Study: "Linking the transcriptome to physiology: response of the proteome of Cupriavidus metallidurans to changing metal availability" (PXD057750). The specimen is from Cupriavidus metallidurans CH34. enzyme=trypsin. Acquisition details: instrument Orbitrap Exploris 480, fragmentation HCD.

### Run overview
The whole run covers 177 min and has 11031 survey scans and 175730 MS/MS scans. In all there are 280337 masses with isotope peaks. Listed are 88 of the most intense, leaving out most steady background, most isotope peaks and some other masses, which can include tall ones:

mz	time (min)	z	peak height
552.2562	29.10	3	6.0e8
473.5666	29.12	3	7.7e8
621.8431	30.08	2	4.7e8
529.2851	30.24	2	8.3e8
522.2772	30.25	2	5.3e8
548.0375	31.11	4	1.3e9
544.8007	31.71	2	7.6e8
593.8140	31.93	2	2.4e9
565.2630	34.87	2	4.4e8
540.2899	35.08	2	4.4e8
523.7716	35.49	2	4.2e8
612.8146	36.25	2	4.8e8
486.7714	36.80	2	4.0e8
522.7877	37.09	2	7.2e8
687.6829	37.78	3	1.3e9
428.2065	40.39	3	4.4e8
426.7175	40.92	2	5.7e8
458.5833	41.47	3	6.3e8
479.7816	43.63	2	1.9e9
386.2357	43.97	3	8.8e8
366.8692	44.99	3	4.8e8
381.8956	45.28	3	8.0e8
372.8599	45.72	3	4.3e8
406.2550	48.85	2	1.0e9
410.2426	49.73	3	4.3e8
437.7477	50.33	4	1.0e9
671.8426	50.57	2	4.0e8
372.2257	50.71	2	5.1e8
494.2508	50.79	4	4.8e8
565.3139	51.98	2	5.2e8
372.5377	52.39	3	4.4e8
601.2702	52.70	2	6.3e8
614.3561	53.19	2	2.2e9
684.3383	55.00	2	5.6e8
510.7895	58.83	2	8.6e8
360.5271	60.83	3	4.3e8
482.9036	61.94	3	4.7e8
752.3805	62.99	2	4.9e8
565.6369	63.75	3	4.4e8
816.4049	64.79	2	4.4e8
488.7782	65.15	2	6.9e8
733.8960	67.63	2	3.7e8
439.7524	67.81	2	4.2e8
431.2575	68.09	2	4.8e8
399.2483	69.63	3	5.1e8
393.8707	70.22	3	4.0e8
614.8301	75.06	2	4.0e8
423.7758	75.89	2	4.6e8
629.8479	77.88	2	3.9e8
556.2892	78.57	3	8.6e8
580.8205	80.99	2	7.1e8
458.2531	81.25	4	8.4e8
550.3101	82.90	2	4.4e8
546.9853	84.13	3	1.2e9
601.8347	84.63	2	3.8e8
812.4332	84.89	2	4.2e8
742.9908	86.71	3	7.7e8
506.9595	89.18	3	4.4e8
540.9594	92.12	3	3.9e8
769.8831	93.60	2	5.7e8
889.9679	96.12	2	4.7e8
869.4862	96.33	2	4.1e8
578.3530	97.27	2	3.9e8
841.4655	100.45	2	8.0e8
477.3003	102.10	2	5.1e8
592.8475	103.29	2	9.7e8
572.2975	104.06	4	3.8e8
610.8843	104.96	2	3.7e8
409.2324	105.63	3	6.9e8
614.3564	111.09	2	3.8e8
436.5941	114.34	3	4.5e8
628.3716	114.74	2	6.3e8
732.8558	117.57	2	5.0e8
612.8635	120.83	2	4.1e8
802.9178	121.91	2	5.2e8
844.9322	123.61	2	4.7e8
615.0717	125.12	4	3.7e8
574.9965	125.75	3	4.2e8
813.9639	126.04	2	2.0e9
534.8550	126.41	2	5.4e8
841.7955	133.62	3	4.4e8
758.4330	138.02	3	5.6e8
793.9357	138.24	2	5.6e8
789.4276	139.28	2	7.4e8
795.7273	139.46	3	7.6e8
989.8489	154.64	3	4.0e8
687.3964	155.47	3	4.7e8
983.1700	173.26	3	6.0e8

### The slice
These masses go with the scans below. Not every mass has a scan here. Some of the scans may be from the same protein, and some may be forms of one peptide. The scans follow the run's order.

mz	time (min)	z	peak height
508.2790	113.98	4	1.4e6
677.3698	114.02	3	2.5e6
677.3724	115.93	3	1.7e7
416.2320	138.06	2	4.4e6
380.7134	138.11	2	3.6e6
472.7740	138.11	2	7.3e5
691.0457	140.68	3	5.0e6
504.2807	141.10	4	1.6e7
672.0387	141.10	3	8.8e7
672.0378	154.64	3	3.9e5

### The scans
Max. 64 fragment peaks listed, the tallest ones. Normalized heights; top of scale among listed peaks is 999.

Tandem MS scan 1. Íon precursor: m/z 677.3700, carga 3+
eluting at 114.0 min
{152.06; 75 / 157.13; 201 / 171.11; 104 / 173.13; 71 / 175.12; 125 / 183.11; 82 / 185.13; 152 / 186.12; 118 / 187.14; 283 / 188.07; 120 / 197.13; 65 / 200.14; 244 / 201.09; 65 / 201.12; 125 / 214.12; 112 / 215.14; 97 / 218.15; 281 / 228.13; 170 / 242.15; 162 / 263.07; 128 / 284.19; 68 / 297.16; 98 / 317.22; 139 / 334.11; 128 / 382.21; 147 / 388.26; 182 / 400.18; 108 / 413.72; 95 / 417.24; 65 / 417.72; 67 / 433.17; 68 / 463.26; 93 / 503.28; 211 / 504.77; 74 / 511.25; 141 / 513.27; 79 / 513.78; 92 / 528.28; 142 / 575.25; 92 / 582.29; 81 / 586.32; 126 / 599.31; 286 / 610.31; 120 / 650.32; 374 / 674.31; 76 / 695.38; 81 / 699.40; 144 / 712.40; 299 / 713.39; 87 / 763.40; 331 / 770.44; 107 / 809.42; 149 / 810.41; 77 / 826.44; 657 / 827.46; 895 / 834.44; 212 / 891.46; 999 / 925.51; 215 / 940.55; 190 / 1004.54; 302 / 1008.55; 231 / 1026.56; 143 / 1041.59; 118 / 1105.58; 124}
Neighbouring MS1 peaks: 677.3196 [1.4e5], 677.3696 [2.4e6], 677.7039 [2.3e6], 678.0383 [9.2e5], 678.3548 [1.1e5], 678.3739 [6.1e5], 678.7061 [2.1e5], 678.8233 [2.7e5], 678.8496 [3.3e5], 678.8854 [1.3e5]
Peak annotations:
ion	m/z
y2 +AK	218.15
y3 +V	317.22
y4 +A	388.26
y5 +D	503.28
y6 +M(ox)	650.32
y7 +I	763.40
y7++	382.21
y8 +A	834.44
y8++	417.72
y9 +G	891.46
y10 +L	1004.54
y11 +T	1105.58
b2 +AK	200.14
b5 +AEQ	528.28
b6 +A	599.31
b7 +L	712.40
b8 +N	826.44
b8++	413.72
b9 +V	925.51
b9++	463.26
b10 +T	1026.56
b10++	513.78
y2-NH3	201.12
y6-CH4SO	586.32
y7-CH4SO	699.40
y8-CH4SO	770.44
y9-CH4SO	827.46
y11-CH4SO	1041.59
b2-NH3	183.11
b5-NH3	511.25
b6-NH3	582.29
b10-H2O	1008.55
b10-H2O++	504.77
internal AL-CO	157.13
internal LG	171.11
internal AL	185.13
internal NV-CO	186.12
internal TL-CO	187.14
internal TL-H2O	197.13
internal AE	201.09
internal NV	214.12
internal TL	215.14
internal LN	228.13
internal LGA	242.15
internal M(ox)D	263.07
internal M(ox)DA	334.11
Assignment: AKAEQALNVTLGAIM(ox)DAVAK
Assignment confidence: very high

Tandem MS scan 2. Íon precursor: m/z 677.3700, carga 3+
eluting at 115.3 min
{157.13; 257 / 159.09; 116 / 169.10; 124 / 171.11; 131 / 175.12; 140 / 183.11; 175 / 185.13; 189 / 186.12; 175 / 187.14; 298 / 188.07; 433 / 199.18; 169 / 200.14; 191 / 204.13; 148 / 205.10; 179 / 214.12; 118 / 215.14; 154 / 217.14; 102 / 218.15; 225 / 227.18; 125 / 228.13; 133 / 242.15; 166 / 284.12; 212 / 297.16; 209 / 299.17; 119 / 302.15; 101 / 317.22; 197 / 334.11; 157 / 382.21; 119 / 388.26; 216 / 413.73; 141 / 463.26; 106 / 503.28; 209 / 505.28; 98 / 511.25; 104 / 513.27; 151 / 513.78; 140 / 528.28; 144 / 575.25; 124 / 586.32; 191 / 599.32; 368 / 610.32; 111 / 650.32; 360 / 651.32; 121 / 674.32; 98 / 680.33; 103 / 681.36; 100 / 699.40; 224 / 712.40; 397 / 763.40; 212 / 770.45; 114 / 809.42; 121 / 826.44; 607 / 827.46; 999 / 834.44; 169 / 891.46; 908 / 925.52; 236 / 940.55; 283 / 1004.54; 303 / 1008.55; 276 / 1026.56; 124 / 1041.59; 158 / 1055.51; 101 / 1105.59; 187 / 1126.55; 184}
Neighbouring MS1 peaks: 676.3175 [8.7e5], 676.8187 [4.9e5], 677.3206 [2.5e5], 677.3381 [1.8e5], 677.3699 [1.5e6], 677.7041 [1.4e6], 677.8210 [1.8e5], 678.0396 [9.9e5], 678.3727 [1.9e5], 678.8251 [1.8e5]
The same precursor as scan 1. Recurring here: that scan's y5, y6, y7, y7++, y8, y9, y10 and y11.
Peak annotations:
ion	m/z
y2 +AK	218.15
y3 +V	317.22
y4 +A	388.26
y5 +D	503.28
y6 +M(ox)	650.32
y7 +I	763.40
y7++	382.21
y8 +A	834.44
y9 +G	891.46
y10 +L	1004.54
y11 +T	1105.59
b2 +AK	200.14
b5 +AEQ	528.28
b6 +A	599.32
b7 +L	712.40
b8 +N	826.44
b8++	413.73
b9 +V	925.52
b9++	463.26
b10 +T	1026.56
b10++	513.78
y6-CH4SO	586.32
y7-CH4SO	699.40
y8-CH4SO	770.45
y10-CH4SO	940.55
b2-NH3	183.11
b5-NH3	511.25
b8-NH3	809.42
b10-H2O	1008.55
b10-NH3++	505.28
internal AL-CO	157.13
internal LG	171.11
internal AL	185.13
internal NV-CO	186.12
internal TL-CO	187.14
internal NV	214.12
internal TL	215.14
internal LN	228.13
internal LGA	242.15
internal ALN	299.17
internal M(ox)DA	334.11
Assignment: AKAEQALNVTLGAIM(ox)DAVAK
Assignment confidence: very high

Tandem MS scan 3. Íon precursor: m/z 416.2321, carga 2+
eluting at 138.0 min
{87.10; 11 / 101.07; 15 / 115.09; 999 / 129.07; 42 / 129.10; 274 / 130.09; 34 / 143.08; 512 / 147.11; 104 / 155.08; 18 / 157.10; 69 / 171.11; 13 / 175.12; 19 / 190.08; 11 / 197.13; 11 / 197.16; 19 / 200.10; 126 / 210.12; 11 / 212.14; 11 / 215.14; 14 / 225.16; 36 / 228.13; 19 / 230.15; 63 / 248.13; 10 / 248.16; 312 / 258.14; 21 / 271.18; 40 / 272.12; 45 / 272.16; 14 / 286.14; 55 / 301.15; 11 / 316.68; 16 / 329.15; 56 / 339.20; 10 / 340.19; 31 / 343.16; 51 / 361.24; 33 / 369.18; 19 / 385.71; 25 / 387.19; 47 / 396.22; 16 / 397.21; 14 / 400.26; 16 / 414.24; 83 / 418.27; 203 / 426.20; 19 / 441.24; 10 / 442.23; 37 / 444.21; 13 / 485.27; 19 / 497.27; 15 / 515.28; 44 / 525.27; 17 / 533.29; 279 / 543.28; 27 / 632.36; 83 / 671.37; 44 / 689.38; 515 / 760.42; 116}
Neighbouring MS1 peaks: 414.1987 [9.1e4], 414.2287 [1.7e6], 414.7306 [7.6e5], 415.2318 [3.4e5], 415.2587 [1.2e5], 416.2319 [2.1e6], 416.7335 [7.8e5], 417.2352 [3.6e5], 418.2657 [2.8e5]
Peak annotations:
ion	m/z
y1 +K	147.11
y2 +T	248.16
y3 +L	361.24
y4 +G	418.27
y5 +D	533.29
y6 +V	632.36
y6++	316.68
y7 +G	689.38
y8 +A	760.42
b2 +AA	143.08
b3 +G	200.10
y1-H2O	129.10
y1-NH3	130.09
y2-H2O	230.15
y4-H2O	400.26
y5-H2O	515.28
y5-H2O++	258.14
y7-H2O	671.37
a2	115.09
internal AG-CO	101.07
internal AG	129.07
internal GV	157.10
internal GL	171.11
internal LT-H2O	197.13
internal LT	215.14
internal AGV	228.13
internal GVD	272.12
internal GLT	272.16
internal DGL	286.14
internal GVDG	329.15
internal AGVD	343.16
internal DGLT	387.19
Assignment: AAGVDGLTK
Assignment confidence: very high

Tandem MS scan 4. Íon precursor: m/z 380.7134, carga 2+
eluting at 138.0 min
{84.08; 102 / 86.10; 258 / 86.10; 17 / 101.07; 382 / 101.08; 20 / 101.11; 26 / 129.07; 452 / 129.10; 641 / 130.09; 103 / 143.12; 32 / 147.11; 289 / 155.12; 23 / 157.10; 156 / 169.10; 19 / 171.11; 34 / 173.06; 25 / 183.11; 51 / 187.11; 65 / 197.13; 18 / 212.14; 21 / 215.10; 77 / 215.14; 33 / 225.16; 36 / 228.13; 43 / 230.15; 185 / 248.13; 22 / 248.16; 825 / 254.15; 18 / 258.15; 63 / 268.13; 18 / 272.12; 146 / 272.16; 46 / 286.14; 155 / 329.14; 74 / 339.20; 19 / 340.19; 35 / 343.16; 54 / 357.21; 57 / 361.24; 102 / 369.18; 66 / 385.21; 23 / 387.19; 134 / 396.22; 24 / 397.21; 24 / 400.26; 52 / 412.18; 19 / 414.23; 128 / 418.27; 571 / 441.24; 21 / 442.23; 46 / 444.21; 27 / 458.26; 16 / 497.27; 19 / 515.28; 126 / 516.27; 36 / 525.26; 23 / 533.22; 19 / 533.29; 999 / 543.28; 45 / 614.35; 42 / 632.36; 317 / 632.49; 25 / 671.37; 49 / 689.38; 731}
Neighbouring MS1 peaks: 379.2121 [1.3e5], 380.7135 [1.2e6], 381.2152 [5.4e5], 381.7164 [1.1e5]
Relative to scan 3, the neutral mass is about 71.04 Da lighter. Shared peaks include that scan's y1, y2, y3, y4, y5, y6 and y7. Shifted by that mass: scan 3's b3 to 129.07 (b2 here).
Peak annotations:
ion	m/z
y1 +K	147.11
y2 +T	248.16
y3 +L	361.24
y4 +G	418.27
y5 +D	533.29
y6 +V	632.36
y7 +G	689.38
b2 +AG	129.07
b3 +V	228.13
b4 +D	343.16
y1-H2O	129.10
y1-NH3	130.09
y2-H2O	230.15
y4-H2O	400.26
y5-H2O	515.28
y5-H2O++	258.15
y6-H2O	614.35
y7-H2O	671.37
a2	101.07
internal GL-CO	143.12
internal GV	157.10
internal GL	171.11
internal DG	173.06
internal VD-CO	187.11
internal LT-H2O	197.13
internal VD	215.10
internal LT	215.14
internal GLT-H2O	254.15
internal GVD	272.12
internal GLT	272.16
internal DGL	286.14
internal GVDG	329.14
internal VDGL	385.21
internal DGLT	387.19
K-NH3 immonium	84.08
L/I immonium	86.10
K immonium	101.11
Assignment: AGVDGLTK
Assignment confidence: very high

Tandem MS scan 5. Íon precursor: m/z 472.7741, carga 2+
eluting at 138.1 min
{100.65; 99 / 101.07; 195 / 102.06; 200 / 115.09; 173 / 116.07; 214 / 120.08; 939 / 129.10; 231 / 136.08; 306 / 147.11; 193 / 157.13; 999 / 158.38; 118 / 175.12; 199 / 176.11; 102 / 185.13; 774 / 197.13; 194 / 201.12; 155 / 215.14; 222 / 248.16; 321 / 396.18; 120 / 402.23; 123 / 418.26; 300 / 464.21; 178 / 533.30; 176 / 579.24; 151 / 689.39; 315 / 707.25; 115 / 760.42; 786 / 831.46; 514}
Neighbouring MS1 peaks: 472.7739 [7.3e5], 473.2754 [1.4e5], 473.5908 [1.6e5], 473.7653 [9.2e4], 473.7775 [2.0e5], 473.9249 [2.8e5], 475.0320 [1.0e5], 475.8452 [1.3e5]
Compared with scan 3, the neutral mass is about 113.08 Da heavier. Shared peaks include scan 3's y1, y2, y4, y5, y7 and y8.
Peak annotations:
ion	m/z
y1 +K	147.11
y2 +T	248.16
y4 +GL	418.26
y5 +D	533.30
y7 +GV	689.39
y8 +A	760.42
y9 +A	831.46
b2 +IA	185.13
y1-H2O	129.10
a2	157.13
internal LT-H2O	197.13
internal LT	215.14
Assignment: IAAGVDGLTK
Assignment confidence: very high

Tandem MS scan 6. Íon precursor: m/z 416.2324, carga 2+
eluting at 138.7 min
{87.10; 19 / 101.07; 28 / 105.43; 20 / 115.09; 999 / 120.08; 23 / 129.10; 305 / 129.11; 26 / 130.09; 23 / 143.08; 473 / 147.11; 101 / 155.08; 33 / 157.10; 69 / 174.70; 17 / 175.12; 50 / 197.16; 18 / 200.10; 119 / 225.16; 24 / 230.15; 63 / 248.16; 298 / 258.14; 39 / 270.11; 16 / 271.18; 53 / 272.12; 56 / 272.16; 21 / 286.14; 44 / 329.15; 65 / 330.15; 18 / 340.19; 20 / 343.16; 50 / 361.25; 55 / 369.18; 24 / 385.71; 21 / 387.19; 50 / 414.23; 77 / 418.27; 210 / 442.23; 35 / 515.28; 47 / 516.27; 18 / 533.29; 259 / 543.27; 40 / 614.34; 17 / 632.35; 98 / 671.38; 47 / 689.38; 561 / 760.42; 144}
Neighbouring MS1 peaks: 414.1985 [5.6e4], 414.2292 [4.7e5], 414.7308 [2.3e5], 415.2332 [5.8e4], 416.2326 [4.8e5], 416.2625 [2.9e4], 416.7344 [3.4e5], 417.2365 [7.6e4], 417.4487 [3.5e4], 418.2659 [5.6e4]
Same precursor as scan 3. The peaks in common include scan 3's y1, y2, y3, y4, y5, y6, y7 and y8.
Peak annotations:
ion	m/z
y1 +K	147.11
y2 +T	248.16
y3 +L	361.25
y4 +G	418.27
y5 +D	533.29
y6 +V	632.35
y7 +G	689.38
y8 +A	760.42
b2 +AA	143.08
b3 +G	200.10
y1-H2O	129.10
y1-NH3	130.09
y2-H2O	230.15
y5-H2O	515.28
y5-NH3	516.27
y5-H2O++	258.14
y7-H2O	671.38
a2	115.09
internal GV	157.10
internal GVD	272.12
internal DGL	286.14
internal GVDG	329.15
internal AGVD	343.16
internal DGLT	387.19
Assignment: AAGVDGLTK
Assignment confidence: very high

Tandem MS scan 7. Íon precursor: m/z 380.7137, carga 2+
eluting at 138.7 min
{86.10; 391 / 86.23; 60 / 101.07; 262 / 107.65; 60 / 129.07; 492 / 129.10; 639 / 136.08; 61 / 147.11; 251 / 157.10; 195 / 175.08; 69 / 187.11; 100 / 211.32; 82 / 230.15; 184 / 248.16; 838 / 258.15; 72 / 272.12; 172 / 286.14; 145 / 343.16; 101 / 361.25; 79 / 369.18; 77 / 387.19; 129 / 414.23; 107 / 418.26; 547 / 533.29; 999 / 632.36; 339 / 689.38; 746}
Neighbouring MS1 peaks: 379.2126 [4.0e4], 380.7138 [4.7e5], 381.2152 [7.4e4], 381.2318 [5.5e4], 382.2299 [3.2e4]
Same precursor as scan 4. Recurring here: that scan's b4, y1, y2, y3, y4, y5, y6 and y7.
Peak annotations:
ion	m/z
y1 +K	147.11
y2 +T	248.16
y3 +L	361.25
y4 +G	418.26
y5 +D	533.29
y6 +V	632.36
y7 +G	689.38
b2 +AG	129.07
b4 +VD	343.16
y1-H2O	129.10
y2-H2O	230.15
y5-H2O++	258.15
a2	101.07
internal GV	157.10
internal GVD	272.12
internal DGL	286.14
L/I immonium	86.10
Assignment: AGVDGLTK
Assignment confidence: very high

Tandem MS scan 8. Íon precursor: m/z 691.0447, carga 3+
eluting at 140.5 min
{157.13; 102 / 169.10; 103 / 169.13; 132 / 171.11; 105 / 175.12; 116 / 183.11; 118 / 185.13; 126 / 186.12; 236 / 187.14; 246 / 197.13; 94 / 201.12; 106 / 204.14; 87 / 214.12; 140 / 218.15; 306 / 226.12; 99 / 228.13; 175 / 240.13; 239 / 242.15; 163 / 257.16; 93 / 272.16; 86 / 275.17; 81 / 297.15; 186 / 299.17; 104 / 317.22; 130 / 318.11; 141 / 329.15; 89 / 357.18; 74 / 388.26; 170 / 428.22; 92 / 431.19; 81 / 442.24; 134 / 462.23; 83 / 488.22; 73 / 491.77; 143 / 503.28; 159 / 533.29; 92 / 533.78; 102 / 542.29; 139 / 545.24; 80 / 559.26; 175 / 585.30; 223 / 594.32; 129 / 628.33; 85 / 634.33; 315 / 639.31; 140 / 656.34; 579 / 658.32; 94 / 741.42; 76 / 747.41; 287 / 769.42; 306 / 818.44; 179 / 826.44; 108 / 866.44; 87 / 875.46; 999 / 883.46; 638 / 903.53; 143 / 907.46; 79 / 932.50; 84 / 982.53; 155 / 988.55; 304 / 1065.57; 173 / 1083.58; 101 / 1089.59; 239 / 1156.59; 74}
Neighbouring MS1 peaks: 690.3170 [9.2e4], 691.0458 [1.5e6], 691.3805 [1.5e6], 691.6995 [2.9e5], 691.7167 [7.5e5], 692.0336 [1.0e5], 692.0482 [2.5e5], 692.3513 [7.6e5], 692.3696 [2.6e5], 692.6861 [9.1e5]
Relative to scan 1, this peptide measures about 41.02 Da heavier. Shared peaks include scan 1's y2, y3, y4 and y5. Shifted by that mass: that scan's y8 to 875.46 (y9 here).
Peak annotations:
ion	m/z
y2 +AK	218.15
y3 +V	317.22
y4 +A	388.26
y5 +D	503.28
y6 +M	634.33
y7 +I	747.41
y8 +A	818.44
y9 +G	875.46
y10 +L	988.55
y11 +T	1089.59
b2 +AK(cam)	257.16
b5 +AEQ	585.30
b6 +A	656.34
b7 +L	769.42
b8 +N	883.46
b8++	442.24
b9 +V	982.53
b9++	491.77
b10 +T	1083.58
b10++	542.29
y2-NH3	201.12
b2-NH3	240.13
b6-NH3	639.31
b8-NH3	866.44
b10-H2O	1065.57
b10-H2O++	533.29
b10-NH3++	533.78
internal AL-CO	157.13
internal LG	171.11
internal AL	185.13
internal NV-CO	186.12
internal NV	214.12
internal LN	228.13
internal LGA	242.15
internal TLG	272.16
internal ALN	299.17
internal MDA	318.11
internal AEQ	329.15
internal DAVA	357.18
internal AIMD	431.19
Assignment: AK(cam)AEQALNVTLGAIMDAVAK
Assignment confidence: low
Alternative assignments: (cam)-AKAEQALNVTLGAIMDAVAK [very low]
These differ only in where the modification sits.

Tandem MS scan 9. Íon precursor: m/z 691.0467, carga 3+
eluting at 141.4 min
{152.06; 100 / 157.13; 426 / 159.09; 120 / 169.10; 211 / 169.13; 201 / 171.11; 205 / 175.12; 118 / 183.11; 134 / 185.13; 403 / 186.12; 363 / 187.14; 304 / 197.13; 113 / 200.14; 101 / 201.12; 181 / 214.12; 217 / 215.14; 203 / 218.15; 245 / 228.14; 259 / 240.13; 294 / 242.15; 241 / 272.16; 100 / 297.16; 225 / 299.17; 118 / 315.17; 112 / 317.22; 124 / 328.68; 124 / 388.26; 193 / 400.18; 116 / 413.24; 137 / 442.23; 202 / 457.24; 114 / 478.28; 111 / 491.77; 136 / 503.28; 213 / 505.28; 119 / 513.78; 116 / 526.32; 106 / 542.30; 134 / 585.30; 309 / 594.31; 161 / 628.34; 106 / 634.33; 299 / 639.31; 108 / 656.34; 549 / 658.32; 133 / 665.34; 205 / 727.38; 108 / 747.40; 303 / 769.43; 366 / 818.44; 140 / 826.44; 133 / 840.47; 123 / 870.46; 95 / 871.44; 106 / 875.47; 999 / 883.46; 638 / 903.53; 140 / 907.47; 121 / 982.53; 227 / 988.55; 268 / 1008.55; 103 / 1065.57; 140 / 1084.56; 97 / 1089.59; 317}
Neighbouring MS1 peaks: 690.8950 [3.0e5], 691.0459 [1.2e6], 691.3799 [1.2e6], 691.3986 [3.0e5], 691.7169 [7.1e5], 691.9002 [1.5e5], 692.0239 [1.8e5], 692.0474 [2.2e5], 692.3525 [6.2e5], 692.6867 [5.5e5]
Peak annotations:
ion	m/z
y2 +AK	218.15
y3 +V	317.22
y4 +A	388.26
y5 +D	503.28
y6 +M	634.33
y7 +I	747.40
y8 +A	818.44
y9 +G	875.47
y10 +L	988.55
y11 +T	1089.59
b4	457.24
b5 +Q	585.30
b6 +A	656.34
b6++	328.68
b7 +L	769.43
b8 +N	883.46
b8++	442.23
b9 +V	982.53
b9++	491.77
b10++ +T	542.30
y2-H2O	200.14
y2-NH3	201.12
b2-NH3	240.13
b6-NH3	639.31
b10-H2O	1065.57
a6	628.34
internal AL-CO	157.13
internal LG	171.11
internal AL	185.13
internal NV-CO	186.12
internal TL-CO	187.14
internal TL-H2O	197.13
internal NV	214.12
internal TL	215.14
internal LN	228.14
internal LGA	242.15
internal TLG	272.16
internal NVT-H2O	297.16
internal ALN	299.17
internal NVT	315.17
Assignment: AK(cam)AEQALNVTLGAIMDAVAK
Assignment confidence: low
Alternative assignments: (cam)-AKAEQALNVTLGAIMDAVAK [very low]
These differ only in where the modification sits.

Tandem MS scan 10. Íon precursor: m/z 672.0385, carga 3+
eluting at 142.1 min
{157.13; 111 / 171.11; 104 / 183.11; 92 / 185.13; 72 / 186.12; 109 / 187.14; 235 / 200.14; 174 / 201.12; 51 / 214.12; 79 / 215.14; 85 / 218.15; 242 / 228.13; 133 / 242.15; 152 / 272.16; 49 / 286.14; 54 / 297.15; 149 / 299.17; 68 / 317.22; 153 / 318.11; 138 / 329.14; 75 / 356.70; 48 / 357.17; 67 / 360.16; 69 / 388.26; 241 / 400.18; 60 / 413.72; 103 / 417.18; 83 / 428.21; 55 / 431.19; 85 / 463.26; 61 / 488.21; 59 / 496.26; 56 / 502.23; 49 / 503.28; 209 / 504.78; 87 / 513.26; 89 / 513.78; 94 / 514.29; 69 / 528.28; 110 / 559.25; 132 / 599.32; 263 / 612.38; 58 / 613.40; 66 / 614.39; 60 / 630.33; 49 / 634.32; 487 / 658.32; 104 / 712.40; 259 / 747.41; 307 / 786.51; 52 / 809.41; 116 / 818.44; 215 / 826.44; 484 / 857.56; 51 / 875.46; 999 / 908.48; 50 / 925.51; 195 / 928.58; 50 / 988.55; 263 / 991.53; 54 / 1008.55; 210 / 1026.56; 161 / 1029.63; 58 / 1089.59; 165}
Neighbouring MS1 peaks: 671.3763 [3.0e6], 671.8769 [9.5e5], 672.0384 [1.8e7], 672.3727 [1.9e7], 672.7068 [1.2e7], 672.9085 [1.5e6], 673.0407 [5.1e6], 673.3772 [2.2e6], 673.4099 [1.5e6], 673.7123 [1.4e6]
Against scan 1, this peptide measures about 15.99 Da lighter. Shared peaks include that scan's b9, b9++, b10, b10++, y2, y3, y4 and y5. Shifted by that mass: that scan's y6 to 634.32, y7 to 747.41, y8 to 818.44, y9 to 875.46, y10 to 988.55.
Peak annotations:
ion	m/z
y2 +AK	218.15
y3 +V	317.22
y4 +A	388.26
y5 +D	503.28
y6 +M	634.32
y7 +I	747.41
y8 +A	818.44
y9 +G	875.46
y10 +L	988.55
y11 +T	1089.59
b2 +AK	200.14
b5 +AEQ	528.28
b6 +A	599.32
b7 +L	712.40
b7++	356.70
b8 +N	826.44
b8++	413.72
b9 +V	925.51
b9++	463.26
b10 +T	1026.56
b10++	513.78
y2-NH3	201.12
b2-NH3	183.11
b8-NH3	809.41
b9-NH3	908.48
b10-H2O	1008.55
b10-H2O++	504.78
internal AL-CO	157.13
internal LG	171.11
internal AL	185.13
internal NV-CO	186.12
internal TL-CO	187.14
internal NV	214.12
internal TL	215.14
internal LN	228.13
internal LGA	242.15
internal TLG	272.16
internal ALN	299.17
internal MDA	318.11
internal AEQ	329.14
internal IMD	360.16
internal AEQA	400.18
internal MDAV	417.18
internal AIMD	431.19
Assignment: AKAEQALNVTLGAIMDAVAK
Assignment confidence: very high

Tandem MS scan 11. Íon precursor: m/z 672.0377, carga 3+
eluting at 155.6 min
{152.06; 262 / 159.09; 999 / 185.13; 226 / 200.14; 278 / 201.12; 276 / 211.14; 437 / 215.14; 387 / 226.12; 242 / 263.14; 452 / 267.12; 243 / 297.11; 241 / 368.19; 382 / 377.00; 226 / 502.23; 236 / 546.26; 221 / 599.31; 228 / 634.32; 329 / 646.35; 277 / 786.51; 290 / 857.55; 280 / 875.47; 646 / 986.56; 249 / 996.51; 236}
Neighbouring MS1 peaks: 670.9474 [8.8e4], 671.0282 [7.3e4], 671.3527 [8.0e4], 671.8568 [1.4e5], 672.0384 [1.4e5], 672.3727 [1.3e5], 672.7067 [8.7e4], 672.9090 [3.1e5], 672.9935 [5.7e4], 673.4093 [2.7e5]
The same precursor as scan 10, but 14 min later. Recurring here: that scan's b2, b6, y6 and y9.
Peak annotations:
ion	m/z
y6	634.32
y9 +GAI	875.47
b2 +AK	200.14
b6	599.31
y2-NH3	201.12
Assignment: AKAEQALNVTLGAIMDAVAK
Assignment confidence: low

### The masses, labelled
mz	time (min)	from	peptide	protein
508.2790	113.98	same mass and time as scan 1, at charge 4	AKAEQALNVTLGAIM(ox)DAVAK	hup
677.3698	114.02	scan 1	AKAEQALNVTLGAIM(ox)DAVAK	hup
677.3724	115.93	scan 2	AKAEQALNVTLGAIM(ox)DAVAK	hup
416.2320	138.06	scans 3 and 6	AAGVDGLTK	hup
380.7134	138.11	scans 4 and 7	AGVDGLTK	hup
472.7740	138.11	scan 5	IAAGVDGLTK	hup
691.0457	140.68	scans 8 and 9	AK(cam)AEQALNVTLGAIMDAVAK (uncertain)	hup, if the peptide is right
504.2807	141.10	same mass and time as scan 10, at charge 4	AKAEQALNVTLGAIMDAVAK	hup
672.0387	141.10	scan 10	AKAEQALNVTLGAIMDAVAK	hup
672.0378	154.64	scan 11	AKAEQALNVTLGAIMDAVAK (uncertain)	hup, if the peptide is right

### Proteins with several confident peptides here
- Scans 1, 2, 3, 4, 5, 6, 7 and 10: 4 peptides of Histone-like DNA-binding protein (HU) (hup, Q1LHG6). These scans cover residues 10-39 of its 92 residues. Scans 8, 9 and 11 may belong here too.